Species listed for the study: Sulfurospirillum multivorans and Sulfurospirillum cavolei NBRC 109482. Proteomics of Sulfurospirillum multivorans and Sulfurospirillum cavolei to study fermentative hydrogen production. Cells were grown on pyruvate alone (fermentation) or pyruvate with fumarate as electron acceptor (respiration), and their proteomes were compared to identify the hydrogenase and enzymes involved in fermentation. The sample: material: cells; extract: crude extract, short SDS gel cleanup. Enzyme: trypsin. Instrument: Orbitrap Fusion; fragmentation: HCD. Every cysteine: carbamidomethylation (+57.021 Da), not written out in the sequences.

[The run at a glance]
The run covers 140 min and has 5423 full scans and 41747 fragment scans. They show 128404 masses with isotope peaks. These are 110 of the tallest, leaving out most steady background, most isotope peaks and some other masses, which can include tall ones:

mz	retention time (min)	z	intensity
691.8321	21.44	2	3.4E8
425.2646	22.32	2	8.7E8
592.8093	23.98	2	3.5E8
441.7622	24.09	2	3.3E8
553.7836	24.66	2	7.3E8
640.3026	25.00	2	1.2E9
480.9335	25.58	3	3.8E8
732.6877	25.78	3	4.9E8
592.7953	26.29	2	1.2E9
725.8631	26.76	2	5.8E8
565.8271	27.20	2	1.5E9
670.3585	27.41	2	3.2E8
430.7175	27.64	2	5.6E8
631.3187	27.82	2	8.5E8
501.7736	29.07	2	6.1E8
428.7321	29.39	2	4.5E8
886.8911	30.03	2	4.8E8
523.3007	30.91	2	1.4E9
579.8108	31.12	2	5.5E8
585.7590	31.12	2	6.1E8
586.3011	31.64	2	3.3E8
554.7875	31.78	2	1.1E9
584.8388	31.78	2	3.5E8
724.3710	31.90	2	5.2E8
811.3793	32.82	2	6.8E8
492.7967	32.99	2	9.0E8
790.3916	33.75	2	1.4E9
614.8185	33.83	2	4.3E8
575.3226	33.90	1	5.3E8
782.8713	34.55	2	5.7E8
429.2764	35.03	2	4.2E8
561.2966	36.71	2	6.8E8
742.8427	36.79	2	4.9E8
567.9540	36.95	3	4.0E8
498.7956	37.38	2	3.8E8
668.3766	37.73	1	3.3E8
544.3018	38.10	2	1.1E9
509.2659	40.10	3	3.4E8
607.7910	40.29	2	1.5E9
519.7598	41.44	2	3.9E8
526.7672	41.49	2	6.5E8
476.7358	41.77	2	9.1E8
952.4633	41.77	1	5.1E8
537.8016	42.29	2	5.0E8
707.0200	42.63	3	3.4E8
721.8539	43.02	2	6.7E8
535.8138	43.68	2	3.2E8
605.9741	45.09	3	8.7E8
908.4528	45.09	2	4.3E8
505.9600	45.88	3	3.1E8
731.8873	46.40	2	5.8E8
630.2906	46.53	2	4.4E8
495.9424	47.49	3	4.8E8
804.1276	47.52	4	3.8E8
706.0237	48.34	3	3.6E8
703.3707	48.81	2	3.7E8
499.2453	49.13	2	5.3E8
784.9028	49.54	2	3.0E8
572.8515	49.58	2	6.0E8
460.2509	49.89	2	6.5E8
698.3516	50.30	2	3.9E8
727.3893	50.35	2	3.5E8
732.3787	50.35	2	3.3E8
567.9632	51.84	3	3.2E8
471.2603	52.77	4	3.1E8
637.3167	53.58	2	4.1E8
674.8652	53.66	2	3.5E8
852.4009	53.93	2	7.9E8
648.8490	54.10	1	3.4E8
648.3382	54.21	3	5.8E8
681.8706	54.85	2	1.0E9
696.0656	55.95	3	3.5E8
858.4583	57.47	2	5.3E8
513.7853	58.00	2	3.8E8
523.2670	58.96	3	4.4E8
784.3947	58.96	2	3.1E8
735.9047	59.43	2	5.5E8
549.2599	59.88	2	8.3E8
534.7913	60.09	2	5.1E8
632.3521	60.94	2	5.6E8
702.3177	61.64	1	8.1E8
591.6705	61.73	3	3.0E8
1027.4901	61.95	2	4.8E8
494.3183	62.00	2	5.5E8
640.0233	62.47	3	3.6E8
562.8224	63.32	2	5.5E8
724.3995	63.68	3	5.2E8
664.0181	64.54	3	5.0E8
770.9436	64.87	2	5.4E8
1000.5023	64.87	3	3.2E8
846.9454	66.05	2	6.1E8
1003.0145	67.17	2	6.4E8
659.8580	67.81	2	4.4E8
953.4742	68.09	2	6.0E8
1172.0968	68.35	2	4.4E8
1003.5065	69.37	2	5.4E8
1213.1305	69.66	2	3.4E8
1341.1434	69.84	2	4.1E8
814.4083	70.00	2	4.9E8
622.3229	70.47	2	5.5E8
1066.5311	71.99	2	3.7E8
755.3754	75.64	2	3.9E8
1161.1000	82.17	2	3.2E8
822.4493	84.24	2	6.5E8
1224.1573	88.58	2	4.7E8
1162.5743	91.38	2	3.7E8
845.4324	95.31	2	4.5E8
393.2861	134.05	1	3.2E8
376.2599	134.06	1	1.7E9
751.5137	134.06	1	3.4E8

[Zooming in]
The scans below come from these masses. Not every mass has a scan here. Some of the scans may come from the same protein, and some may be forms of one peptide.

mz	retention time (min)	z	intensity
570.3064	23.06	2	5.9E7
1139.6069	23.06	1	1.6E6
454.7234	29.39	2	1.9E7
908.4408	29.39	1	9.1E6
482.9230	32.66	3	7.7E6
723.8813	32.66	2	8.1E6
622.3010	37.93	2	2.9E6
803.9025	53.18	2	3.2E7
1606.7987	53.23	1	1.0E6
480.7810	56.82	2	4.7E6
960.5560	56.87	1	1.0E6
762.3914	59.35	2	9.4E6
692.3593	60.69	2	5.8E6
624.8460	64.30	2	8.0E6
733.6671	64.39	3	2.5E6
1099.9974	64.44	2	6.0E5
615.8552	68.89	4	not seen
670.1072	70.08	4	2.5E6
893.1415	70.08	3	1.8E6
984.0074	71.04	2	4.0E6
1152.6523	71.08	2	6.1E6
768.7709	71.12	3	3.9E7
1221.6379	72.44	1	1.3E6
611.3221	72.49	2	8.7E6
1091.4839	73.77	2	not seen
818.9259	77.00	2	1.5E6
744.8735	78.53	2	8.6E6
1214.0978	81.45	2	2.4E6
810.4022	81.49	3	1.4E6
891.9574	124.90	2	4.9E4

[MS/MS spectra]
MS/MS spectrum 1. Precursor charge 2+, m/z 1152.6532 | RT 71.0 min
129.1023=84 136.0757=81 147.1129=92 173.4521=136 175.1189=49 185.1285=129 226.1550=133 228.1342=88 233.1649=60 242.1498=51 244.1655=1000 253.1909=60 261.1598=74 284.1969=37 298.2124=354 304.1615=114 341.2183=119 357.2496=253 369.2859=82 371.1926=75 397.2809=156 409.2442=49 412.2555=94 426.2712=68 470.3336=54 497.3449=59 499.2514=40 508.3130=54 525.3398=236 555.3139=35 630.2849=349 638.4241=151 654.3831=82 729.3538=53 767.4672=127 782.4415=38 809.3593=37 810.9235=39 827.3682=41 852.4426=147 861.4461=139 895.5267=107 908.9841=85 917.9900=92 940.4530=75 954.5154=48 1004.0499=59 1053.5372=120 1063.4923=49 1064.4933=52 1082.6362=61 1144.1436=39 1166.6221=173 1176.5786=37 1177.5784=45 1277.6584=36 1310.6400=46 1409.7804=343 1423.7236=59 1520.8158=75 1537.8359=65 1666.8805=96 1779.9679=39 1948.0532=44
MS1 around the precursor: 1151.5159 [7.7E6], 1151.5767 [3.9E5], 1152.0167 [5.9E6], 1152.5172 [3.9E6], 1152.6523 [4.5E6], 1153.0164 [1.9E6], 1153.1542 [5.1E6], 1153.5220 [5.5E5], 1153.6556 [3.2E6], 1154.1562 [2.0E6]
Assignments: 147.1129 -> y1, 244.1655 -> y2, 357.2496 -> y3, 470.3336 -> y4, 1082.6362 -> y9, 1409.7804 -> y12, 1537.8359 -> y13, 1666.8805 -> y14, 1779.9679 -> y15, 954.5154 -> y16²⁺, 1004.0499 -> y17²⁺, 185.1285 -> b2, 298.2124 -> b3, 397.2809 -> b4, 525.3398 -> b5, 638.4241 -> b6, 767.4672 -> b7, 895.5267 -> b8, 810.9235 -> b14²⁺, 861.4461 -> b15²⁺, 917.9900 -> b16²⁺, 1948.0532 -> b17, 129.1023 -> y1-H2O, 226.1550 -> y2-H2O, 1520.8158 -> y13-NH3, 508.3130 -> b5-NH3, 852.4426 -> b15-H2O²⁺, 908.9841 -> b16-H2O²⁺, 369.2859 -> a4, 497.3449 -> a5, 1144.1436 -> precursor-NH3²⁺, 228.1342 -> int(VQ), 242.1498 -> int(QL), 284.1969 -> int(AIV), 341.2183 -> int(IVQ), 371.1926 -> int(QLE), 412.2555 -> int(AIVQ), 499.2514 -> int(QLEQ)
Hits:
  LAIVQLEQPTEHNFTLIIPK, probability 0.99
Source protein: Beta sliding clamp (dnaN, A0AA86AKS2)

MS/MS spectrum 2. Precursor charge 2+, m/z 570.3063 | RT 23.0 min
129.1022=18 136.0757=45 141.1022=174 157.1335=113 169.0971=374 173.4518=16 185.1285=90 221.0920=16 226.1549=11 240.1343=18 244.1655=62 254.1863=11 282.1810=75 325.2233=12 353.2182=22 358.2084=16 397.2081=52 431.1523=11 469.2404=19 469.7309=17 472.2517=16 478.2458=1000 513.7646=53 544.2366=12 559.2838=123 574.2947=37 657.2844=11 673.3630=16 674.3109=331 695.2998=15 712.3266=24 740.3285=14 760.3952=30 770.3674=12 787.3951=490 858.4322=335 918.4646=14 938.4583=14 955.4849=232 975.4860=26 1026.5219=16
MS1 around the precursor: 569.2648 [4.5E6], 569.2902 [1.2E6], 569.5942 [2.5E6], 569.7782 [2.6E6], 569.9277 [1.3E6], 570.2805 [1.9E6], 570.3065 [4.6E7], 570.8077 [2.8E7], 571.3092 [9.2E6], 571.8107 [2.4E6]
Assignments: 244.1655 -> y2, 358.2084 -> y3, 472.2517 -> y4, 559.2838 -> y5, 674.3109 -> y6, 787.3951 -> y7, 858.4322 -> y8, 955.4849 -> y9, 478.2458 -> y9²⁺, 1026.5219 -> y10, 513.7646 -> y10²⁺, 185.1285 -> b2, 282.1810 -> b3, 353.2182 -> b4, 129.1022 -> y1-H2O, 226.1549 -> y2-H2O, 657.2844 -> y6-NH3, 770.3674 -> y7-NH3, 938.4583 -> y9-NH3, 469.2404 -> y9-H2O²⁺, 469.7309 -> y9-NH3²⁺, 975.4860 -> b10-H2O, 157.1335 -> a2, 254.1863 -> a3, 325.2233 -> a4, 141.1022 -> int(AP-CO), 169.0971 -> int(AP), 240.1343 -> int(APA), 397.2081 -> int(PAID), 431.1523 -> int(DSNN)
Hits:
  IAPAIDSNNPK, probability 0.99
Source protein: Beta sliding clamp (dnaN, A0AA86AKS2)
Likely interfering peptide: YGGTSVGNVER (2+, m/z 569.78): 221.0920 -> b2, 574.2947 -> y5, 673.3630 -> y6, 760.3952 -> y7, 918.4646 -> y9

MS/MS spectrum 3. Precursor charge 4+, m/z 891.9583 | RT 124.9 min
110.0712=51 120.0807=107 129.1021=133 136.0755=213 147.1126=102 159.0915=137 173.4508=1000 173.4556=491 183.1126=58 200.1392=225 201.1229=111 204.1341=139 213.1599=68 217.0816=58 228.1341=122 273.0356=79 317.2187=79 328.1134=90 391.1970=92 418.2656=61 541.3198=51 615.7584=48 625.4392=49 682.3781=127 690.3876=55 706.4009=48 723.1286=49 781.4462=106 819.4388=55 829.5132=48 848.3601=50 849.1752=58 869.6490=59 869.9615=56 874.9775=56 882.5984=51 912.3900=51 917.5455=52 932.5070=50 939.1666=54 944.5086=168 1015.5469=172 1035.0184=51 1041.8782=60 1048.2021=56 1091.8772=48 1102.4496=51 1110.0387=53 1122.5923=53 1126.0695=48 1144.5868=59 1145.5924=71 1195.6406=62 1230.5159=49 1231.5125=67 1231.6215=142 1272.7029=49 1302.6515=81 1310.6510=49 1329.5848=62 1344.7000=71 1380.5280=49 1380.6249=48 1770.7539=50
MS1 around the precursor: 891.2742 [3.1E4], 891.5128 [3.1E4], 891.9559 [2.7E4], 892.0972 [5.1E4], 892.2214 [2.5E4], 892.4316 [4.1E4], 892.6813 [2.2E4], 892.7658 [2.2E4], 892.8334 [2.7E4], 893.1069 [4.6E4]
Assignments: no assignments
Hits: no peptide assigned

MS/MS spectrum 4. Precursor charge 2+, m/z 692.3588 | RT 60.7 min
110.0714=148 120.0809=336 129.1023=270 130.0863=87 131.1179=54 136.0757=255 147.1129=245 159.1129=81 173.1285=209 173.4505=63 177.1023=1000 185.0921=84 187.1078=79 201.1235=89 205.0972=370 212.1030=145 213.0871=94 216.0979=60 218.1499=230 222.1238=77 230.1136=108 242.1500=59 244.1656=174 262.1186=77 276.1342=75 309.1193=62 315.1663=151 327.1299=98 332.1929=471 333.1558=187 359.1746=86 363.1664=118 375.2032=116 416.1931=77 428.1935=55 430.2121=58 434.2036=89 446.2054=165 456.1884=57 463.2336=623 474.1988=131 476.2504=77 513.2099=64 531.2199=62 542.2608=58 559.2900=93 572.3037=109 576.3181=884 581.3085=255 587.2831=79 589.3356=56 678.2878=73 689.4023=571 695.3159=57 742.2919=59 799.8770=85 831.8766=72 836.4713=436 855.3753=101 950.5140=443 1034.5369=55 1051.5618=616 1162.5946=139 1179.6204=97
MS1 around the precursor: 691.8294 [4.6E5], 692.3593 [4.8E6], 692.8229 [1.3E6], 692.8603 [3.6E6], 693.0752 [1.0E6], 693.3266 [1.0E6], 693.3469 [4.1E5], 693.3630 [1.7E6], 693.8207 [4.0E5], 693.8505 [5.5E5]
Assignments: 147.1129 -> y1, 218.1499 -> y2, 332.1929 -> y3, 463.2336 -> y4, 576.3181 -> y5, 689.4023 -> y6, 836.4713 -> y7, 950.5140 -> y8, 1051.5618 -> y9, 1179.6204 -> y10, 205.0972 -> b2, 333.1558 -> b3, 434.2036 -> b4, 695.3159 -> b6, 129.1023 -> y1-H2O, 130.0863 -> y1-NH3, 201.1235 -> y2-NH3, 315.1663 -> y3-NH3, 446.2054 -> y4-NH3, 559.2900 -> y5-NH3, 1034.5369 -> y9-NH3, 1162.5946 -> y10-NH3, 581.3085 -> y10-H2O²⁺, 416.1931 -> b4-H2O, 531.2199 -> b5-NH3, 678.2878 -> b6-NH3, 177.1023 -> a2, 212.1030 -> int(QT-H2O), 216.0979 -> int(TN), 230.1136 -> int(QT), 262.1186 -> int(NF), 276.1342 -> int(FQ), 359.1746 -> int(LMN), 363.1664 -> int(TNF), 375.2032 -> int(NFI), 430.2121 -> int(LMNA), 476.2504 -> int(TNFI), 120.0809 -> imm F
Hits:
  GFQTNFILMNAK, probability 0.99
Source protein: Arginine biosynthesis bifunctional protein ArgJ (argJ, A0AA86E0A5)

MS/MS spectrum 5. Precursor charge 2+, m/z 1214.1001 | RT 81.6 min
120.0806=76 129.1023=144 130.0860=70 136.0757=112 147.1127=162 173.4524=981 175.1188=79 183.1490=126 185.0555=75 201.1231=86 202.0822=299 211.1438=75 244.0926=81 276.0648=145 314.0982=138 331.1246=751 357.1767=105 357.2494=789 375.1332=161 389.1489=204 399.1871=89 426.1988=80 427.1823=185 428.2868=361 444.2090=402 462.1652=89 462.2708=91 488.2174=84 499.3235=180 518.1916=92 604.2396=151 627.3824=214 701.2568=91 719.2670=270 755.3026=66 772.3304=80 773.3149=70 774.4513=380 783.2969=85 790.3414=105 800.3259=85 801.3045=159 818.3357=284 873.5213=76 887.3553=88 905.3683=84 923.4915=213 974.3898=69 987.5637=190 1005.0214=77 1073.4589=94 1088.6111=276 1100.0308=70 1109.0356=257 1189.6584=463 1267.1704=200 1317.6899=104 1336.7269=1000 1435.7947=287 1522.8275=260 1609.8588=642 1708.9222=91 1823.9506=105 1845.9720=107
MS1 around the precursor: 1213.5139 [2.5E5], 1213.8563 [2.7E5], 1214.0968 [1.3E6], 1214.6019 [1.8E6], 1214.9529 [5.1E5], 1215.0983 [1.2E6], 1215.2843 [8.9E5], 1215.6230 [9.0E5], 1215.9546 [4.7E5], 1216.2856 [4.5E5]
Assignments: 147.1127 -> y1, 357.2494 -> y3, 428.2868 -> y4, 499.3235 -> y5, 627.3824 -> y6, 774.4513 -> y7, 873.5213 -> y8, 987.5637 -> y9, 1088.6111 -> y10, 1189.6584 -> y11, 1336.7269 -> y12, 1435.7947 -> y13, 1522.8275 -> y14, 1609.8588 -> y15, 1708.9222 -> y16, 1823.9506 -> y17, 202.0822 -> b2, 331.1246 -> b3, 444.2090 -> b4, 604.2396 -> b5, 719.2670 -> b6, 818.3357 -> b7, 905.3683 -> b8, 129.1023 -> y1-H2O, 130.0860 -> y1-NH3, 185.0555 -> b2-NH3, 314.0982 -> b3-NH3, 426.1988 -> b4-H2O, 427.1823 -> b4-NH3, 701.2568 -> b6-H2O, 800.3259 -> b7-H2O, 801.3045 -> b7-NH3, 887.3553 -> b8-H2O, 974.3898 -> b9-H2O, 1073.4589 -> b10-H2O, 790.3414 -> a7, 183.1490 -> int(PI-CO), 211.1438 -> int(PI), 244.0926 -> int(NE), 276.0648 -> int(CD), 357.1767 -> int(NEL), 375.1332 -> int(CDV), 389.1489 -> int(LCD), 462.1652 -> int(CDVS), 488.2174 -> int(LCDV), 518.1916 -> int(ELCD), 120.0806 -> imm F
Hits:
  SNELCDVSSVFTTNVFQAAPIK, probability 0.99
Source protein: Arginine biosynthesis bifunctional protein ArgJ (argJ, A0AA86E0A5)

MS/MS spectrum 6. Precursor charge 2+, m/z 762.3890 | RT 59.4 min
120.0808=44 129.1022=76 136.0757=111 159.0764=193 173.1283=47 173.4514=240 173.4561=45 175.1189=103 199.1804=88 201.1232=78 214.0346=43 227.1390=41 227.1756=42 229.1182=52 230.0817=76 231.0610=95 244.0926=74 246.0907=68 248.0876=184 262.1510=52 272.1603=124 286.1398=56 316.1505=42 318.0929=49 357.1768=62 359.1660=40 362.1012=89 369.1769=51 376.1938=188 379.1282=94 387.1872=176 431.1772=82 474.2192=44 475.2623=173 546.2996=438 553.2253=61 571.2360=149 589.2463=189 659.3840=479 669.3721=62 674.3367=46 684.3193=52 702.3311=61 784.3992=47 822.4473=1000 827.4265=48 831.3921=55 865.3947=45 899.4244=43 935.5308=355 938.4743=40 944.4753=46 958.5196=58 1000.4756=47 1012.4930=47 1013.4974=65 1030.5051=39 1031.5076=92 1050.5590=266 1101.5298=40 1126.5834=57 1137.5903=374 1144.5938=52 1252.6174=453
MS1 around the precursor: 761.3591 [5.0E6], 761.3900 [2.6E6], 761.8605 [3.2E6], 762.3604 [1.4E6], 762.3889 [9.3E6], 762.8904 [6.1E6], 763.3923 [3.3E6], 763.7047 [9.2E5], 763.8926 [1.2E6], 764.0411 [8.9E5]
Assignments: 175.1189 -> y1, 262.1510 -> y2, 376.1938 -> y3, 475.2623 -> y4, 546.2996 -> y5, 659.3840 -> y6, 822.4473 -> y7, 935.5308 -> y8, 1050.5590 -> y9, 1137.5903 -> y10, 1252.6174 -> y11, 159.0764 -> b2, 272.1603 -> b3, 387.1872 -> b4, 474.2192 -> b5, 589.2463 -> b6, 702.3311 -> b7, 865.3947 -> b8, 359.1660 -> y3-NH3, 369.1769 -> b4-H2O, 571.2360 -> b6-H2O, 684.3193 -> b7-H2O, 1031.5076 -> b10-H2O, 674.3367 -> a7, 201.1232 -> int(LD-CO), 229.1182 -> int(LD), 286.1398 -> int(GLD), 316.1505 -> int(LDS), 318.0929 -> int(DSD), 431.1772 -> int(LDSD), 136.0757 -> imm Y
Hits:
  TGLDSDIYLAVNSR, probability 0.99
Source protein: Beta sliding clamp (dnaN, A0AA86AKS2)

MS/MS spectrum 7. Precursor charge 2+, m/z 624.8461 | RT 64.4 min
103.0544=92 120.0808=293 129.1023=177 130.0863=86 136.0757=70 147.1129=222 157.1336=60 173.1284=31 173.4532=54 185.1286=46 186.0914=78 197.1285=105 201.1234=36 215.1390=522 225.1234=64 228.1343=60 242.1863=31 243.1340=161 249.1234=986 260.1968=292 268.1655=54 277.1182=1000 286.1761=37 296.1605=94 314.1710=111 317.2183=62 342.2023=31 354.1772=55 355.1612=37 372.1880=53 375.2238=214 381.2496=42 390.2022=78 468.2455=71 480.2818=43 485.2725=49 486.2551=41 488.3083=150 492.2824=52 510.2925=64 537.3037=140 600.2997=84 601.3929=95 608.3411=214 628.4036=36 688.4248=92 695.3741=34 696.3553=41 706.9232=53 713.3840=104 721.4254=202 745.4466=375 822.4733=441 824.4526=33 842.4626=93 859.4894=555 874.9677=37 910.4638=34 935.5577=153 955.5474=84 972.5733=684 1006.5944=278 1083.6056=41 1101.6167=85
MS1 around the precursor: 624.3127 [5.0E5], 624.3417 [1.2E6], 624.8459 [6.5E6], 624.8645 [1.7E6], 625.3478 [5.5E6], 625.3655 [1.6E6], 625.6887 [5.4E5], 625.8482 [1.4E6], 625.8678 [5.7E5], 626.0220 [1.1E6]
Assignments: 147.1129 -> y1, 260.1968 -> y2, 375.2238 -> y3, 488.3083 -> y4, 601.3929 -> y5, 688.4248 -> y6, 745.4466 -> y7, 859.4894 -> y8, 972.5733 -> y9, 1101.6167 -> y10, 277.1182 -> b2, 390.2022 -> b3, 129.1023 -> y1-H2O, 130.0863 -> y1-NH3, 242.1863 -> y2-H2O, 842.4626 -> y8-NH3, 955.5474 -> y9-NH3, 1083.6056 -> y10-H2O, 372.1880 -> b3-H2O, 249.1234 -> a2, 173.1284 -> int(SL-CO), 201.1234 -> int(SL), 228.1343 -> int(LN), 342.2023 -> int(LID), 120.0808 -> imm F
Hits:
  FELNGSLIDIK, probability 0.99
Source protein: Beta sliding clamp (dnaN, A0AA86AKS2)
Likely interfering peptide: EIALTLAGYGLK (2+, m/z 624.86): 243.1340 -> b2, 314.1710 -> b3, 317.2183 -> y3, 480.2818 -> y4, 537.3037 -> y5, 608.3411 -> y6, 721.4254 -> y7, 822.4733 -> y8, 935.5577 -> y9, 1006.5944 -> y10

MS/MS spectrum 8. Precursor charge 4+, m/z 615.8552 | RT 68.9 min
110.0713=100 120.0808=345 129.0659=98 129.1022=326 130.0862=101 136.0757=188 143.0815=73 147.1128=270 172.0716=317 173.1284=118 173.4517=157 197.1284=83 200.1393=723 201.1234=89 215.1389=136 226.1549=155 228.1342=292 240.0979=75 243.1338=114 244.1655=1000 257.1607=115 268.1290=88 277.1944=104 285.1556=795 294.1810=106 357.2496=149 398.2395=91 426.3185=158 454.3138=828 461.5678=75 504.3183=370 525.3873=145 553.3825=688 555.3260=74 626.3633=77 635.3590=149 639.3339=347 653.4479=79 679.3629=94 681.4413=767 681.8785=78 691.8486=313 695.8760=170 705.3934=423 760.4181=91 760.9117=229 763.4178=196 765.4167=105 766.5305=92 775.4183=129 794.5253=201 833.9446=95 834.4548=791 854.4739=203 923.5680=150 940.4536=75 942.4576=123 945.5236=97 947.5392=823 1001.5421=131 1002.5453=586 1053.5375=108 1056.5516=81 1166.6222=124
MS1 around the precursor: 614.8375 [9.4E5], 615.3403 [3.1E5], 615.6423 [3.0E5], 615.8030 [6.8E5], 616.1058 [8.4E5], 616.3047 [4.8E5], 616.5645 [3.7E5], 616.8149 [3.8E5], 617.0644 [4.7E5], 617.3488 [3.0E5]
Compared with scan 1, this peptide measures about 156.10 Da heavier. Recurring here: scan 1's y1, y2 and y3. Shifted by that mass: scan 1's b3 to 454.3138 (b4 here), b4 to 553.3825 (b5 here), b5 to 681.4413 (b6 here), b6 to 794.5253 (b7 here), b7 to 923.5680 (b8 here).
Assignments: 147.1128 -> y1, 244.1655 -> y2, 357.2496 -> y3, 705.3934 -> y12²⁺, 833.9446 -> y14²⁺, 454.3138 -> b4, 553.3825 -> b5, 277.1944 -> b5²⁺, 681.4413 -> b6, 794.5253 -> b7, 923.5680 -> b8, 129.1022 -> y1-H2O, 130.0862 -> y1-NH3, 226.1549 -> y2-H2O, 760.4181 -> y13-H2O²⁺, 760.9117 -> y13-NH3²⁺, 426.3185 -> a4, 525.3873 -> a5, 653.4479 -> a6, 766.5305 -> a7, 110.0713 -> imm H, 120.0808 -> imm F
Hits:
  RLAIVQLEQPTEHNFTLIIPK, probability 0.90
Source protein: Beta sliding clamp (dnaN, A0AA86AKS2)
Likely interfering peptide: NGLLAQMPLFK (2+, m/z 616.35): 172.0716 -> b2, 285.1556 -> b3, 294.1810 -> y2, 398.2395 -> b4, 504.3183 -> y4, 635.3590 -> y5, 763.4178 -> y6, 834.4548 -> y7, 947.5392 -> y8

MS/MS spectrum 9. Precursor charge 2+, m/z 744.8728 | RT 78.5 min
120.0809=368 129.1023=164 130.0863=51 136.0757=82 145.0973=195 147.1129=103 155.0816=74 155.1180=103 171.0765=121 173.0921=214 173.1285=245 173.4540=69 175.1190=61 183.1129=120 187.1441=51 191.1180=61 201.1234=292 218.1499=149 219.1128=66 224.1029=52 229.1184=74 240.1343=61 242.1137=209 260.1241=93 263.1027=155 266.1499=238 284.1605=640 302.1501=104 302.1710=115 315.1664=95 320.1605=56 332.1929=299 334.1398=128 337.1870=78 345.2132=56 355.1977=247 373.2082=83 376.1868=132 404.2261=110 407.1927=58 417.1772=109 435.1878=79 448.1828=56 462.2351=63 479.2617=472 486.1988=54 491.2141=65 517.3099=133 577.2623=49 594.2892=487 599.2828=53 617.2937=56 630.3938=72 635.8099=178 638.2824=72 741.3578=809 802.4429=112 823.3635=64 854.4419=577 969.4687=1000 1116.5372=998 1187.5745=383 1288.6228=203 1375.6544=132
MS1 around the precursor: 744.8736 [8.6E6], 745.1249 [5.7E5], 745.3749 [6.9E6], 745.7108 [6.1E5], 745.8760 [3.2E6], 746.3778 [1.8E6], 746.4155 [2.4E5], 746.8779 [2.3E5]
Assignments: 147.1129 -> y1, 218.1499 -> y2, 332.1929 -> y3, 479.2617 -> y4, 594.2892 -> y5, 741.3578 -> y6, 854.4419 -> y7, 969.4687 -> y8, 1116.5372 -> y9, 1187.5745 -> y10, 1288.6228 -> y11, 1375.6544 -> y12, 201.1234 -> b2, 302.1710 -> b3, 373.2082 -> b4, 129.1023 -> y1-H2O, 130.0863 -> y1-NH3, 315.1664 -> y3-NH3, 462.2351 -> y4-NH3, 577.2623 -> y5-NH3, 635.8099 -> y11-H2O²⁺, 183.1129 -> b2-H2O, 284.1605 -> b3-H2O, 355.1977 -> b4-H2O, 617.2937 -> b6-H2O, 173.1285 -> a2, 345.2132 -> a4, 145.0973 -> int(TA-CO), 155.0816 -> int(TA-H2O), 173.0921 -> int(TA), 191.1180 -> int(AF-CO), 219.1128 -> int(AF), 229.1184 -> int(DL), 242.1137 -> int(STA-H2O), 260.1241 -> int(STA), 263.1027 -> int(FD), 302.1501 -> int(TAF-H2O), 320.1605 -> int(TAF), 334.1398 -> int(AFD), 376.1868 -> int(FDL), 407.1927 -> int(STAF), 435.1878 -> int(TAFD), 448.1828 -> int(DFNA), 491.2141 -> int(DLFD), 120.0809 -> imm F
Hits:
  LSTAFDLFDFNAK, probability 0.99
Source protein: Arginine biosynthesis bifunctional protein ArgJ (argJ, A0AA86E0A5)

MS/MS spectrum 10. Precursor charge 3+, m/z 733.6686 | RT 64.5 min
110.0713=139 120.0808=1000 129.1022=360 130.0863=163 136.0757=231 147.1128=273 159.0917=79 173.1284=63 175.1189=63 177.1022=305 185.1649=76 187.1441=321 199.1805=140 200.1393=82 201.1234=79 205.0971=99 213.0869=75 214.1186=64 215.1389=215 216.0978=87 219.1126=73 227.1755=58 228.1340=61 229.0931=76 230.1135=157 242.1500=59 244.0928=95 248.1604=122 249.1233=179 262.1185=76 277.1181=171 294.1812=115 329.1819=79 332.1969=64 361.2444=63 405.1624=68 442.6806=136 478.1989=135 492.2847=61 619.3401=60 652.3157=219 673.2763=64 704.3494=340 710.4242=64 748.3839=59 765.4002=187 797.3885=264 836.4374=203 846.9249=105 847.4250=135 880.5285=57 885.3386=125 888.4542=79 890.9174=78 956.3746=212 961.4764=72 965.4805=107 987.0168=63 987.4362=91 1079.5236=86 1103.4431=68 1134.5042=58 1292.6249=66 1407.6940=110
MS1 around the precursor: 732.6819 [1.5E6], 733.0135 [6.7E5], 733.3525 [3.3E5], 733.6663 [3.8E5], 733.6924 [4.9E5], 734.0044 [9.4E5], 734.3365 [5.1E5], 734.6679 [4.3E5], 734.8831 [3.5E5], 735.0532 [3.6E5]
Assignments: 147.1128 -> y1, 248.1604 -> y2, 361.2444 -> y3, 492.2847 -> y4, 652.3157 -> y5, 765.4002 -> y6, 836.4374 -> y7, 965.4805 -> y8, 1079.5236 -> y9, 216.0978 -> b2, 129.1022 -> y1-H2O, 130.0863 -> y1-NH3, 885.3386 -> b8-NH3, 442.6806 -> b8-H2O²⁺, 956.3746 -> b9-NH3, 478.1989 -> b9-H2O²⁺, 1103.4431 -> b10-NH3, 673.2763 -> b12-H2O²⁺, 187.1441 -> int(IT-CO), 215.1389 -> int(IT), 219.1126 -> int(AF), 244.0928 -> int(NE), 262.1185 -> int(FN), 405.1624 -> int(LCM), 110.0713 -> imm H, 120.0808 -> imm F, 136.0757 -> imm Y
Hits:
  QSGAYHEEAFNEALCMITK, probability 0.99
Source protein: Arginine biosynthesis bifunctional protein ArgJ (argJ, A0AA86E0A5)

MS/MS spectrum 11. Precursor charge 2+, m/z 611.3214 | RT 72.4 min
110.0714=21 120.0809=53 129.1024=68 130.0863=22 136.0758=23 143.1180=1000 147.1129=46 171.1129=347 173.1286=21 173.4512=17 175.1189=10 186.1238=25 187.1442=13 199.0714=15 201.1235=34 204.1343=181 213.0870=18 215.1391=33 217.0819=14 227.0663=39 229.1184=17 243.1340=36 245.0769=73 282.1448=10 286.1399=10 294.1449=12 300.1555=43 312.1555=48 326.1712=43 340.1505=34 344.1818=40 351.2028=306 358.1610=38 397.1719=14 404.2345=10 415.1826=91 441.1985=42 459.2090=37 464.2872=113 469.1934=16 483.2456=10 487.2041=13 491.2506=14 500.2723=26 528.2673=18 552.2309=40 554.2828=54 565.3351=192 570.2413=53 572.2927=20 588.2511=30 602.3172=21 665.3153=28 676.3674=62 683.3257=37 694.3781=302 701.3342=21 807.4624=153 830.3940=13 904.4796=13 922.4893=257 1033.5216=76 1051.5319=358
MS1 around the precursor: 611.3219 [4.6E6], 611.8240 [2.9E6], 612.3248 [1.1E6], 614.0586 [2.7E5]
Assignments: 147.1129 -> y1, 204.1343 -> y2, 351.2028 -> y3, 464.2872 -> y4, 565.3351 -> y5, 694.3781 -> y6, 807.4624 -> y7, 404.2345 -> y7²⁺, 922.4893 -> y8, 1051.5319 -> y9, 171.1129 -> b2, 300.1555 -> b3, 415.1826 -> b4, 528.2673 -> b5, 129.1024 -> y1-H2O, 130.0863 -> y1-NH3, 186.1238 -> y2-H2O, 676.3674 -> y6-H2O, 904.4796 -> y8-H2O, 1033.5216 -> y9-H2O, 282.1448 -> b3-H2O, 397.1719 -> b4-H2O, 143.1180 -> a2, 500.2723 -> a5, 602.3172 -> precursor-H2O²⁺, 187.1442 -> int(TL-CO), 201.1235 -> int(DI-CO), 215.1391 -> int(TL), 217.0819 -> int(ED-CO), 227.0663 -> int(ED-H2O), 229.1184 -> int(DI), 243.1340 -> int(IE), 245.0769 -> int(ED), 326.1712 -> int(IET-H2O), 340.1505 -> int(IED-H2O), 344.1818 -> int(IET), 358.1610 -> int(IED), 459.2090 -> int(DIET), 487.2041 -> int(EDIE), 491.2506 -> int(ETLF), 120.0809 -> imm F
Hits:
  GIEDIETLFGK, probability 0.99
Source protein: Arginine biosynthesis bifunctional protein ArgJ (argJ, A0AA86E0A5)

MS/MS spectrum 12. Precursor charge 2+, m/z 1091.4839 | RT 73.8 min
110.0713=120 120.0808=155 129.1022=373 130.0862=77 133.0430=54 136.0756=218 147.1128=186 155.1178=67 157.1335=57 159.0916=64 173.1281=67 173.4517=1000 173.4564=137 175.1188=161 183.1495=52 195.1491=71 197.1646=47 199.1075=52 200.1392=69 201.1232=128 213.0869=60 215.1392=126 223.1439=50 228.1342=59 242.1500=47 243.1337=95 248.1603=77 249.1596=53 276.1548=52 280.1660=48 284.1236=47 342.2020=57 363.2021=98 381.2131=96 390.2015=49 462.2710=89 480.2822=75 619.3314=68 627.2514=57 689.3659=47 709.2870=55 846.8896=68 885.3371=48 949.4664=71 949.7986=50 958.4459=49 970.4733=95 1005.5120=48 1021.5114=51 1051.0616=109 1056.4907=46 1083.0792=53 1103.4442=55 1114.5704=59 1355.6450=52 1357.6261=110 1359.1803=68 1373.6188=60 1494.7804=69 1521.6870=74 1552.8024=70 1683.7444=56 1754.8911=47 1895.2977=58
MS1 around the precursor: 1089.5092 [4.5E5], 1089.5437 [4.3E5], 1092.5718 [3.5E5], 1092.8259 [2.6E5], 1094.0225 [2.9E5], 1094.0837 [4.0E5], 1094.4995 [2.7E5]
Assignments: 147.1128 -> y1, 248.1603 -> y2, 846.8896 -> y14²⁺, 627.2514 -> b6, 885.3371 -> b8, 1103.4442 -> b10, 709.2870 -> b13²⁺, 129.1022 -> y1-H2O, 130.0862 -> y1-NH3, 110.0713 -> imm H, 120.0808 -> imm F, 133.0430 -> imm C(cam), 136.0756 -> imm Y
Hits:
  [-17.0265]-QSGAYHEEAFNEALCMITK, probability 0.90
Source protein: Arginine biosynthesis bifunctional protein ArgJ (argJ, A0AA86E0A5)

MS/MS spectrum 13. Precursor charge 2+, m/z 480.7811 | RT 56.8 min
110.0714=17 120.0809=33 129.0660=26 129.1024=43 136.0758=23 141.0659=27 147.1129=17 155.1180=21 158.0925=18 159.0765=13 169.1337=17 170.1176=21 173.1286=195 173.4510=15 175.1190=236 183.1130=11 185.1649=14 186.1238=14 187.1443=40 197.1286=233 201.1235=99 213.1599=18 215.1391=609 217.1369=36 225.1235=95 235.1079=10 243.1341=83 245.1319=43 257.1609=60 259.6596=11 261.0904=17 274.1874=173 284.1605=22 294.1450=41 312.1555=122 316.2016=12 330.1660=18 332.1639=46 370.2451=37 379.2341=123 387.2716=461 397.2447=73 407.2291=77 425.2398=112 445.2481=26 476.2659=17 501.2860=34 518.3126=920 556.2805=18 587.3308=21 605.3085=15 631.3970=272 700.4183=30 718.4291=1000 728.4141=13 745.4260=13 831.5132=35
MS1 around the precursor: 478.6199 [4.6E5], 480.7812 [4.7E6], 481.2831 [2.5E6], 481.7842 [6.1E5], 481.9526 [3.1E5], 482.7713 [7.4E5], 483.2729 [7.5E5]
Assignments: 175.1190 -> y1, 274.1874 -> y2, 387.2716 -> y3, 518.3126 -> y4, 259.6596 -> y4²⁺, 631.3970 -> y5, 316.2016 -> y5²⁺, 718.4291 -> y6, 831.5132 -> y7, 243.1341 -> b2, 330.1660 -> b3, 158.0925 -> y1-NH3, 257.1609 -> y2-NH3, 370.2451 -> y3-NH3, 501.2860 -> y4-NH3, 700.4183 -> y6-H2O, 225.1235 -> b2-H2O, 312.1555 -> b3-H2O, 425.2398 -> b4-H2O, 556.2805 -> b5-H2O, 215.1391 -> a2, 173.1286 -> int(LS-CO), 183.1130 -> int(LS-H2O), 185.1649 -> int(LV-CO), 201.1235 -> int(LS), 213.1599 -> int(LV), 217.1369 -> int(LM-CO), 245.1319 -> int(LM), 332.1639 -> int(SLM), 445.2481 -> int(LSLM)
Hits:
  ELSLMLVR, probability 0.99
Source protein: Arginine biosynthesis bifunctional protein ArgJ (argJ, A0AA86E0A5)

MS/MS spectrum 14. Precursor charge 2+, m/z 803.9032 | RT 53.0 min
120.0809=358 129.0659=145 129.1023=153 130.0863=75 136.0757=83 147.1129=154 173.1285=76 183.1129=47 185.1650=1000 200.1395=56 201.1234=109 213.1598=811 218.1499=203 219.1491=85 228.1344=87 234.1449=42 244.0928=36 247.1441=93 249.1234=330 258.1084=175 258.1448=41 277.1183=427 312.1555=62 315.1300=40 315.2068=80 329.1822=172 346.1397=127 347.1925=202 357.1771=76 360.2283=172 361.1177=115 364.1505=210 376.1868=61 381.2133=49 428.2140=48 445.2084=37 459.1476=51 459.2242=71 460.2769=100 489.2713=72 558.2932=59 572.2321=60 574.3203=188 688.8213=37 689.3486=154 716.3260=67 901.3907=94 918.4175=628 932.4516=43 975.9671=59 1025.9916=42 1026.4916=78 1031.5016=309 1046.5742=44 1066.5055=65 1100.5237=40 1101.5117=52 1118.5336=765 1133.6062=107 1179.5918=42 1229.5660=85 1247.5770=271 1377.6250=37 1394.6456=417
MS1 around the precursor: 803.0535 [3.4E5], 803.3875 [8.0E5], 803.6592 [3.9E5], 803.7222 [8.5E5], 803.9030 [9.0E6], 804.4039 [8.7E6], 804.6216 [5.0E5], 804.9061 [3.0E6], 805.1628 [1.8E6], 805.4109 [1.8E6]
Assignments: 147.1129 -> y1, 218.1499 -> y2, 347.1925 -> y3, 460.2769 -> y4, 574.3203 -> y5, 689.3486 -> y6, 918.4175 -> y8, 1031.5016 -> y9, 1118.5336 -> y10, 1247.5770 -> y11, 1394.6456 -> y12, 213.1598 -> b2, 360.2283 -> b3, 489.2713 -> b4, 129.1023 -> y1-H2O, 130.0863 -> y1-NH3, 200.1395 -> y2-H2O, 201.1234 -> y2-NH3, 329.1822 -> y3-H2O, 901.3907 -> y8-NH3, 1100.5237 -> y10-H2O, 1101.5117 -> y10-NH3, 1229.5660 -> y11-H2O, 1377.6250 -> y12-NH3, 688.8213 -> y12-H2O²⁺, 558.2932 -> b5-H2O, 185.1650 -> a2, 219.1491 -> int(VF-CO), 228.1344 -> int(LN), 247.1441 -> int(VF), 249.1234 -> int(FE-CO), 277.1183 -> int(FE), 346.1397 -> int(FES-H2O), 357.1771 -> int(NIE), 364.1505 -> int(FES), 376.1868 -> int(VFE), 428.2140 -> int(NIEA), 459.1476 -> int(NDDN), 120.0809 -> imm F
Hits:
  IVFESLNDDNIEAK, probability 0.99
Source protein: Beta sliding clamp (dnaN, A0AA86AKS2)

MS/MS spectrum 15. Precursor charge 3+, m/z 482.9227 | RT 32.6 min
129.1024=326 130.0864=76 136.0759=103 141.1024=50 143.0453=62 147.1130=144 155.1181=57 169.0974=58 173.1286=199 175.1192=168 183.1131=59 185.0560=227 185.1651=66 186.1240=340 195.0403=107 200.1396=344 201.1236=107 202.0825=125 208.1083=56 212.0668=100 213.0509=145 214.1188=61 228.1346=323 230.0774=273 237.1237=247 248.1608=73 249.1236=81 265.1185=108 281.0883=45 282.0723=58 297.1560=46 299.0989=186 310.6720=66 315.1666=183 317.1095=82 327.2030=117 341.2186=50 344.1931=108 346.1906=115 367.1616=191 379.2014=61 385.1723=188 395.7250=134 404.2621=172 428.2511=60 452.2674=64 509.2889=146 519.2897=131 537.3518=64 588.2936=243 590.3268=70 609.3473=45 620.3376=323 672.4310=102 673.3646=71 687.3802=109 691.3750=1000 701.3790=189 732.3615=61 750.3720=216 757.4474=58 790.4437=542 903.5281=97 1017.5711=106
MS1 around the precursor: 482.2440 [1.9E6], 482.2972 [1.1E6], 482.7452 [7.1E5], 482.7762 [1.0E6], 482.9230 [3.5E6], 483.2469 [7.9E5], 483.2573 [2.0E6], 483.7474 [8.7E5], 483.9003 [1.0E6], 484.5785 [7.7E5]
Assignments: 175.1192 -> y1, 404.2621 -> y3, 519.2897 -> y4, 620.3376 -> y5, 310.6720 -> y5²⁺, 691.3750 -> y6, 346.1906 -> y6²⁺, 790.4437 -> y7, 395.7250 -> y7²⁺, 903.5281 -> y8, 452.2674 -> y8²⁺, 1017.5711 -> y9, 509.2889 -> y9²⁺, 609.3473 -> y11²⁺, 230.0774 -> b2, 317.1095 -> b3, 673.3646 -> y6-H2O, 212.0668 -> b2-H2O, 213.0509 -> b2-NH3, 299.0989 -> b3-H2O, 202.0825 -> a2, 173.1286 -> int(SI-CO), 183.1131 -> int(SI-H2O), 200.1396 -> int(IN-CO), 201.1236 -> int(SI), 228.1346 -> int(IN), 297.1560 -> int(NSI-H2O), 315.1666 -> int(NSI), 327.2030 -> int(NLV), 341.2186 -> int(INL), 428.2511 -> int(SINL)
Hits:
  DNSINLVATDTKR, probability 0.99
Source protein: Beta sliding clamp (dnaN, A0AA86AKS2)

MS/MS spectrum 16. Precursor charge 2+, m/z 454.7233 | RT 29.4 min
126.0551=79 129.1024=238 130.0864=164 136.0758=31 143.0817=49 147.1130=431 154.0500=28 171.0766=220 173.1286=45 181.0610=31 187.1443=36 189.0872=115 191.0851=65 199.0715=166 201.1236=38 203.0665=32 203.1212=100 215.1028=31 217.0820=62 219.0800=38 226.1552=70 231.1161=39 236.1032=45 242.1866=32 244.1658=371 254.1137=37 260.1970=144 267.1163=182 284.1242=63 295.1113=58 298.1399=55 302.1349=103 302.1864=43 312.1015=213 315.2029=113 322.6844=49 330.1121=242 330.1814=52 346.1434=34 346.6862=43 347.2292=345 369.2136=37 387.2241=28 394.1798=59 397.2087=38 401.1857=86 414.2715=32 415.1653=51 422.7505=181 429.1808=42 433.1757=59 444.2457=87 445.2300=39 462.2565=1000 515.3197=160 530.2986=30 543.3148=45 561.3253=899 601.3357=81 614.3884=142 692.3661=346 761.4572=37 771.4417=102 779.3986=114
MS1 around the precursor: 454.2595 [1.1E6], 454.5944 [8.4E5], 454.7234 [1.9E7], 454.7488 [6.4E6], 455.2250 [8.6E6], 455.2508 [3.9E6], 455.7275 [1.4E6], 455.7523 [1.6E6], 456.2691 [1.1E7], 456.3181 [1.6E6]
Assignments: 147.1130 -> y1, 260.1970 -> y2, 347.2292 -> y3, 462.2565 -> y4, 561.3253 -> y5, 692.3661 -> y6, 346.6862 -> y6²⁺, 779.3986 -> y7, 217.0820 -> b2, 129.1024 -> y1-H2O, 130.0864 -> y1-NH3, 242.1866 -> y2-H2O, 444.2457 -> y4-H2O, 445.2300 -> y4-NH3, 543.3148 -> y5-H2O, 199.0715 -> b2-H2O, 330.1121 -> b3-H2O, 429.1808 -> b4-H2O, 189.0872 -> a2, 173.1286 -> int(SI-CO), 191.0851 -> int(SM-CO), 201.1236 -> int(SI), 203.0665 -> int(DS), 203.1212 -> int(MV-CO), 215.1028 -> int(VD), 219.0800 -> int(SM), 231.1161 -> int(MV), 284.1242 -> int(VDS-H2O), 302.1349 -> int(VDS), 346.1434 -> int(MVD), 433.1757 -> int(SMVD)
Hits:
  ESMVDSIK, probability 0.99
Source protein: Beta sliding clamp (dnaN, A0AA86AKS2)
Likely interfering peptide: M[+15.9949]FVTVAPK (2+, m/z 454.75): 244.1658 -> y2, 295.1113 -> b2, 315.2029 -> y3, 394.1798 -> b3, 414.2715 -> y4, 515.3197 -> y5, 614.3884 -> y6, 761.4572 -> y7

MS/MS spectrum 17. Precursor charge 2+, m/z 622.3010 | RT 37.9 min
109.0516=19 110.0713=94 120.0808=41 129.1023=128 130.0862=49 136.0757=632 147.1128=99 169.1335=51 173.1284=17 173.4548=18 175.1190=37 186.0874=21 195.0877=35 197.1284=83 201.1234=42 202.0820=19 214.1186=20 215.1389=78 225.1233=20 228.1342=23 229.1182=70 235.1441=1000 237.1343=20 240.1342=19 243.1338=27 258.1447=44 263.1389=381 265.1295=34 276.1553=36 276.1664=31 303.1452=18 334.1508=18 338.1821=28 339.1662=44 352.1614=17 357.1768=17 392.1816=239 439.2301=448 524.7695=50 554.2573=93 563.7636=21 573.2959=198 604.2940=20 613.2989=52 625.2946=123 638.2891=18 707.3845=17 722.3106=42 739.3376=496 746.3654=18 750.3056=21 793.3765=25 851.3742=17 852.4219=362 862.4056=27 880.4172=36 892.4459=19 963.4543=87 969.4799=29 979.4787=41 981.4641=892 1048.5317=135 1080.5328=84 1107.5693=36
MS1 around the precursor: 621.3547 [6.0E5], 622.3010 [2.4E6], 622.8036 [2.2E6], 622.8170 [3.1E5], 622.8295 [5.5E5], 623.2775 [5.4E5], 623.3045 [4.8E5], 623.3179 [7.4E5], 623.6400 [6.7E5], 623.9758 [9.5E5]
Assignments: 276.1664 -> y2, 439.2301 -> y3, 554.2573 -> y4, 625.2946 -> y5, 739.3376 -> y6, 852.4219 -> y7, 981.4641 -> y8, 1080.5328 -> y9, 263.1389 -> b2, 392.1816 -> b3, 722.3106 -> y6-NH3, 963.4543 -> y8-H2O, 235.1441 -> a2, 613.2989 -> precursor-H2O²⁺, 186.0874 -> int(NA), 201.1234 -> int(VE-CO), 215.1389 -> int(EI-CO), 225.1233 -> int(EI-H2O), 228.1342 -> int(IN), 229.1182 -> int(VE), 243.1338 -> int(EI), 339.1662 -> int(EIN-H2O), 357.1768 -> int(EIN), 136.0757 -> imm Y
Hits:
  YVEINADYRT, probability 0.99
Source protein: Arginine biosynthesis bifunctional protein ArgJ (argJ, A0AA86E0A5)

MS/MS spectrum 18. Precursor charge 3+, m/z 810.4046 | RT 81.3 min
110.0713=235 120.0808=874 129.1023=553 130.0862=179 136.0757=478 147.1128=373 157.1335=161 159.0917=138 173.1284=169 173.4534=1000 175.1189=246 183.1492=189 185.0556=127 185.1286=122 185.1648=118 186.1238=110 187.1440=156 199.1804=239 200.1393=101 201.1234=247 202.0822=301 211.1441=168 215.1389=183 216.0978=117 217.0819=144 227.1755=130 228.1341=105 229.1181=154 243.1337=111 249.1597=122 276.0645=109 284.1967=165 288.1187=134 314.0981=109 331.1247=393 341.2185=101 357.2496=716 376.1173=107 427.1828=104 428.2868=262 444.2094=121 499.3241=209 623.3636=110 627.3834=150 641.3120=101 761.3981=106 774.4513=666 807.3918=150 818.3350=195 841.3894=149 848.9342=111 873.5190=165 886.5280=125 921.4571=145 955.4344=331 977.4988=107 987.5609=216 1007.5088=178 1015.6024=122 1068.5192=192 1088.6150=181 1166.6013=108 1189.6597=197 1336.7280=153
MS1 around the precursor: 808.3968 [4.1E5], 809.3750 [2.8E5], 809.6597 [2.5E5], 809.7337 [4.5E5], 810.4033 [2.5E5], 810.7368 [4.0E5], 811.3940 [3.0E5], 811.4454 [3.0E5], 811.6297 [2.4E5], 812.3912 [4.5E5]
Assignments: 147.1128 -> y1, 357.2496 -> y3, 428.2868 -> y4, 499.3241 -> y5, 627.3834 -> y6, 774.4513 -> y7, 873.5190 -> y8, 987.5609 -> y9, 1088.6150 -> y10, 1189.6597 -> y11, 1336.7280 -> y12, 202.0822 -> b2, 331.1247 -> b3, 444.2094 -> b4, 818.3350 -> b7, 129.1023 -> y1-H2O, 130.0862 -> y1-NH3, 185.0556 -> b2-NH3, 314.0981 -> b3-NH3, 427.1828 -> b4-NH3, 183.1492 -> int(PI-CO), 211.1441 -> int(PI), 215.1389 -> int(EL-CO), 216.0978 -> int(TN), 243.1337 -> int(EL), 276.0645 -> int(CD), 120.0808 -> imm F
Hits:
  SNELCDVSSVFTTNVFQAAPIK via the M+2 peak, probability 0.99
Source protein: Arginine biosynthesis bifunctional protein ArgJ (argJ, A0AA86E0A5)

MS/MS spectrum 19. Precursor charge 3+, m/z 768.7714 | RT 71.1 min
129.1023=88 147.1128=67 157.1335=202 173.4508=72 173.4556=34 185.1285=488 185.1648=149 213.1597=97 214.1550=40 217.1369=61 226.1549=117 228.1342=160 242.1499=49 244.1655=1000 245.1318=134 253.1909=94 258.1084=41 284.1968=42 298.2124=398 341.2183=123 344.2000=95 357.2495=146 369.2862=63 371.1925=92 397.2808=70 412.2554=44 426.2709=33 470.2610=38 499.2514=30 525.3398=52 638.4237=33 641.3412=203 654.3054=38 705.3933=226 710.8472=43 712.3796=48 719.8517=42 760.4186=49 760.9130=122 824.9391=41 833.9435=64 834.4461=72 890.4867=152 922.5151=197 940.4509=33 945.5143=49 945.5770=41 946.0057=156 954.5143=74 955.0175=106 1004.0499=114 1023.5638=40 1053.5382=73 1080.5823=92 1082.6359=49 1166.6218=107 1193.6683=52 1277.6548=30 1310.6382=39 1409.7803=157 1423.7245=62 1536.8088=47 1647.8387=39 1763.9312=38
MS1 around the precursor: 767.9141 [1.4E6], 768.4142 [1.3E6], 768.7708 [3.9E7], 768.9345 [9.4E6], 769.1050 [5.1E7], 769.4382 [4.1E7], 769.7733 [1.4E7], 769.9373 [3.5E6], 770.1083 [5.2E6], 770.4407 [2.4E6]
The same neutral mass as scan 1, at another charge and at about the same time. The peaks in common include that scan's b6, y1, y2, y3, y9, y12, y16²⁺ and y17²⁺.
Assignments: 147.1128 -> y1, 244.1655 -> y2, 357.2495 -> y3, 945.5770 -> y8, 1082.6359 -> y9, 1409.7803 -> y12, 705.3933 -> y12²⁺, 833.9435 -> y14²⁺, 890.4867 -> y15²⁺, 954.5143 -> y16²⁺, 1004.0499 -> y17²⁺, 185.1285 -> b2, 298.2124 -> b3, 397.2808 -> b4, 525.3398 -> b5, 638.4237 -> b6, 129.1023 -> y1-H2O, 226.1549 -> y2-H2O, 1193.6683 -> y10-H2O, 760.4186 -> y13-H2O²⁺, 760.9130 -> y13-NH3²⁺, 824.9391 -> y14-H2O²⁺, 945.5143 -> y16-H2O²⁺, 946.0057 -> y16-NH3²⁺, 157.1335 -> a2, 369.2862 -> a4, 185.1648 -> int(IV-CO), 213.1597 -> int(IV), 214.1550 -> int(QL-CO), 228.1342 -> int(VQ), 242.1499 -> int(QL), 258.1084 -> int(EQ), 284.1968 -> int(AIV), 341.2183 -> int(IVQ), 371.1925 -> int(QLE), 412.2554 -> int(AIVQ), 470.2610 -> int(VQLE), 499.2514 -> int(QLEQ), 834.4461 -> y14²⁺ isotope, 955.0175 -> y16²⁺ isotope
Hits:
  LAIVQLEQPTEHNFTLIIPK, probability 0.99
Source protein: Beta sliding clamp (dnaN, A0AA86AKS2)

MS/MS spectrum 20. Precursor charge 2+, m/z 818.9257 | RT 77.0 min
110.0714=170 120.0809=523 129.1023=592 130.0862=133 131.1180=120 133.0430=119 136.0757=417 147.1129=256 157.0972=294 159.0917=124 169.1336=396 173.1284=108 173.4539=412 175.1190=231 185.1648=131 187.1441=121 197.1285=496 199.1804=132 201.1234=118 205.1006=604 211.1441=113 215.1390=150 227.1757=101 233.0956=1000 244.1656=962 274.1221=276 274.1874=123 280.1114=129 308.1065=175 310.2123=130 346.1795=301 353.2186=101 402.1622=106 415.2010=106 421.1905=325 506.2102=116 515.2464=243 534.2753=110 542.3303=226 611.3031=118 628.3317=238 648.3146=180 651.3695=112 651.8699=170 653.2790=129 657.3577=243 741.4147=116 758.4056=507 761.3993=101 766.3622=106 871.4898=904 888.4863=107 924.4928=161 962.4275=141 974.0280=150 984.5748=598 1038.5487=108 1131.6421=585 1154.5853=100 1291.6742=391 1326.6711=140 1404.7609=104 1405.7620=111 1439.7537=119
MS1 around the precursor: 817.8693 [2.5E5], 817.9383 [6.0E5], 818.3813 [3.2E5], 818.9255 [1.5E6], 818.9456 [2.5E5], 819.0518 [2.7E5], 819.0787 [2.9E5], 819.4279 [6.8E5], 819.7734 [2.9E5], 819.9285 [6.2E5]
Assignments: 147.1129 -> y1, 244.1656 -> y2, 542.3303 -> y5, 657.3577 -> y6, 758.4056 -> y7, 871.4898 -> y8, 984.5748 -> y9, 1131.6421 -> y10, 1291.6742 -> y11, 1404.7609 -> y12, 233.0956 -> b2, 346.1795 -> b3, 506.2102 -> b4, 653.2790 -> b5, 766.3622 -> b6, 129.1023 -> y1-H2O, 130.0862 -> y1-NH3, 205.1006 -> a2, 187.1441 -> int(LT-CO), 197.1285 -> int(LT-H2O), 199.1804 -> int(IL-CO), 211.1441 -> int(IP), 215.1390 -> int(LT), 227.1757 -> int(IL), 274.1221 -> int(LC), 280.1114 -> int(CF-CO), 308.1065 -> int(CF), 402.1622 -> int(TDAN), 421.1905 -> int(LCF), 534.2753 -> int(LCFI), 120.0809 -> imm F, 133.0430 -> imm C(cam), 1405.7620 -> y12 isotope
Hits:
  TMLCFILTDANIPK, probability 0.99
Source protein: Arginine biosynthesis bifunctional protein ArgJ (argJ, A0AA86E0A5)

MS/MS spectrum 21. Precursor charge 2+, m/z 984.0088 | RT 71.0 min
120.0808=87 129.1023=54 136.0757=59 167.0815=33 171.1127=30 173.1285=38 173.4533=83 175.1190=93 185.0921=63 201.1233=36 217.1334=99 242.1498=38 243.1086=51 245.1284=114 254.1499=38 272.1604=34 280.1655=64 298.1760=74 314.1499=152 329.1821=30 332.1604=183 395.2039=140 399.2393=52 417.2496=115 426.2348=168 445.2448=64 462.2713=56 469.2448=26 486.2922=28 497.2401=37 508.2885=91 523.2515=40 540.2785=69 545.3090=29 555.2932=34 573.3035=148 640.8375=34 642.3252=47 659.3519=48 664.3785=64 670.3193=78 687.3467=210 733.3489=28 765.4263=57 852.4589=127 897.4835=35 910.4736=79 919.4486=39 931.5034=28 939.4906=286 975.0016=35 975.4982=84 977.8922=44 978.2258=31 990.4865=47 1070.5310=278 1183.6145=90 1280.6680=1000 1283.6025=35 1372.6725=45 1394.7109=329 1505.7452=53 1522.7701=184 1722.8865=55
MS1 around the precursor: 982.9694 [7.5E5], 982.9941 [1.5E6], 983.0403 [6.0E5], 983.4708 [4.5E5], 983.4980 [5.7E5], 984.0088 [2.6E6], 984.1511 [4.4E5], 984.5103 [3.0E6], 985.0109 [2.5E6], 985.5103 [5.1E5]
Assignments: 175.1190 -> y1, 395.2039 -> y3, 508.2885 -> y4, 664.3785 -> y6, 765.4263 -> y7, 852.4589 -> y8, 939.4906 -> y9, 1070.5310 -> y10, 1183.6145 -> y11, 1280.6680 -> y12, 640.8375 -> y12²⁺, 1394.7109 -> y13, 1522.7701 -> y14, 1722.8865 -> y16, 910.4736 -> y17²⁺, 245.1284 -> b2, 332.1604 -> b3, 445.2448 -> b4, 573.3035 -> b5, 687.3467 -> b6, 897.4835 -> b8, 1505.7452 -> y14-NH3, 314.1499 -> b3-H2O, 555.2932 -> b5-H2O, 670.3193 -> b6-NH3, 217.1334 -> a2, 417.2496 -> a4, 545.3090 -> a5, 659.3519 -> a6, 975.0016 -> precursor-H2O²⁺, 975.4982 -> precursor-NH3²⁺, 167.0815 -> int(PS-H2O), 171.1127 -> int(IG), 173.1285 -> int(SI-CO), 185.0921 -> int(PS), 201.1233 -> int(SI), 242.1498 -> int(IQ), 243.1086 -> int(QN), 280.1655 -> int(PSI-H2O), 298.1760 -> int(PSI), 329.1821 -> int(SIQ), 426.2348 -> int(PSIQ), 540.2785 -> int(PSIQN), 120.0808 -> imm F, 136.0757 -> imm Y
Hits:
  FPSIQNPIMSSTGVIGYR, probability 0.99
Source protein: Arginine biosynthesis bifunctional protein ArgJ (argJ, A0AA86E0A5)

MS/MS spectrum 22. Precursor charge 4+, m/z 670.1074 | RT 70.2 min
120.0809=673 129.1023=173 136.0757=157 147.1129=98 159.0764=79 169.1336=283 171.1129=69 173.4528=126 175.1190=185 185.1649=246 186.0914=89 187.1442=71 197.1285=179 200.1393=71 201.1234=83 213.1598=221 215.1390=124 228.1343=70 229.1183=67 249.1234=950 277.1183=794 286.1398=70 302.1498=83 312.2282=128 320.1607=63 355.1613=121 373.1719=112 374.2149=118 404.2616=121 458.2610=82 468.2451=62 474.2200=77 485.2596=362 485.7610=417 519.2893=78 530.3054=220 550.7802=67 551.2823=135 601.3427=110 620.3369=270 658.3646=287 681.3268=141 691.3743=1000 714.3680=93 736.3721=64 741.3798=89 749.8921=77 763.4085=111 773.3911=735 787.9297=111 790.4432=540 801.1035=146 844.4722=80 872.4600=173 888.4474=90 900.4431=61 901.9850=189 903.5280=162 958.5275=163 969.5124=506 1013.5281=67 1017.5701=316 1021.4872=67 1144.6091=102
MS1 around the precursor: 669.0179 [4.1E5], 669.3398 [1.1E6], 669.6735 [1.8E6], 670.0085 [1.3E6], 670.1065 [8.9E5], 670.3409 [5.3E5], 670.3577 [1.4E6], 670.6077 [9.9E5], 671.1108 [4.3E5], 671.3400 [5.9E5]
Compared with scan 15, this peptide measures about 1230.65 Da heavier. Recurring here: that scan's y1, y3, y4, y5, y6, y7, y8 and y9.
Assignments: 175.1190 -> y1, 404.2616 -> y3, 519.2893 -> y4, 620.3369 -> y5, 691.3743 -> y6, 790.4432 -> y7, 903.5280 -> y8, 1017.5701 -> y9, 787.9297 -> y14²⁺, 844.4722 -> y15²⁺, 901.9850 -> y16²⁺, 958.5275 -> y17²⁺, 1144.6091 -> y21²⁺, 763.4085 -> y21³⁺, 801.1035 -> y22³⁺, 277.1183 -> b2, 249.1234 -> a2, 171.1129 -> int(VA), 185.1649 -> int(LV-CO), 200.1393 -> int(IN-CO), 201.1234 -> int(SL), 213.1598 -> int(LV), 228.1343 -> int(IN), 229.1183 -> int(LN[+0.9840]), 286.1398 -> int(LN[+0.9840]G), 373.1719 -> int(LN[+0.9840]GS), 120.0809 -> imm F
Hits:
  FELN[+0.9840]GSLIDIKDNSINLVATDTKR, probability 0.90
Source protein: Beta sliding clamp (dnaN, A0AA86AKS2)

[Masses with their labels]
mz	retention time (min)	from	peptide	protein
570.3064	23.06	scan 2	IAPAIDSNNPK	dnaN
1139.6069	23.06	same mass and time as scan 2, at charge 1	IAPAIDSNNPK	dnaN
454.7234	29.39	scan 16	ESMVDSIK	dnaN
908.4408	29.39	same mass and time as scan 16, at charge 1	ESMVDSIK	dnaN
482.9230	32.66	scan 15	DNSINLVATDTKR	dnaN
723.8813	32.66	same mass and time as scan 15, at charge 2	DNSINLVATDTKR	dnaN
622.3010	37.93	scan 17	YVEINADYRT	argJ
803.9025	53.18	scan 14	IVFESLNDDNIEAK	dnaN
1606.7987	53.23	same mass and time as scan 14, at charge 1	IVFESLNDDNIEAK	dnaN
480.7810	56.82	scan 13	ELSLMLVR	argJ
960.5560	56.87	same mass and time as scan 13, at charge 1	ELSLMLVR	argJ
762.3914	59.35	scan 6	TGLDSDIYLAVNSR	dnaN
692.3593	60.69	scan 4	GFQTNFILMNAK	argJ
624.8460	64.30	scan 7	FELNGSLIDIK	dnaN
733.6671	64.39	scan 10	QSGAYHEEAFNEALCMITK	argJ
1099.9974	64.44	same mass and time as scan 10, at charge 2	QSGAYHEEAFNEALCMITK	argJ
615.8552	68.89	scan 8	RLAIVQLEQPTEHNFTLIIPK	dnaN
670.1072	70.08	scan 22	FELN[+0.9840]GSLIDIKDNSINLVATDTKR	dnaN
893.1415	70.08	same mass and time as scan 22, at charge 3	FELN[+0.9840]GSLIDIKDNSINLVATDTKR	dnaN
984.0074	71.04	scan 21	FPSIQNPIMSSTGVIGYR	argJ
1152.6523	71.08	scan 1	LAIVQLEQPTEHNFTLIIPK	dnaN
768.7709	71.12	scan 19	LAIVQLEQPTEHNFTLIIPK	dnaN
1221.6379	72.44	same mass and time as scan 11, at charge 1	GIEDIETLFGK	argJ
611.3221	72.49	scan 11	GIEDIETLFGK	argJ
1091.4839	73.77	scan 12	[-17.0265]-QSGAYHEEAFNEALCMITK	argJ
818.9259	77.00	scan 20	TMLCFILTDANIPK	argJ
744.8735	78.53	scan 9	LSTAFDLFDFNAK	argJ
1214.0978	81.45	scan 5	SNELCDVSSVFTTNVFQAAPIK	argJ
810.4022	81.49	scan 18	SNELCDVSSVFTTNVFQAAPIK via the M+2 peak	argJ
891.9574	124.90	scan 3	unknown	-

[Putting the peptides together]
- Scans 1, 2, 6, 7, 8, 14, 15, 16, 19 and 22: 9 peptides of Beta sliding clamp (dnaN, A0AA86AKS2). These scans cover residues 141-195, 256-263, 281-294 and 301-314 of its 355 residues.
- Scans 4, 5, 9, 10, 11, 12, 13, 17, 18, 20 and 21: 9 peptides of Arginine biosynthesis bifunctional protein ArgJ (argJ, A0AA86E0A5). These scans cover residues 39-60, 68-79, 89-99, 104-121, 127-139, 188-201, 238-264 and 387-396 of its 396 residues.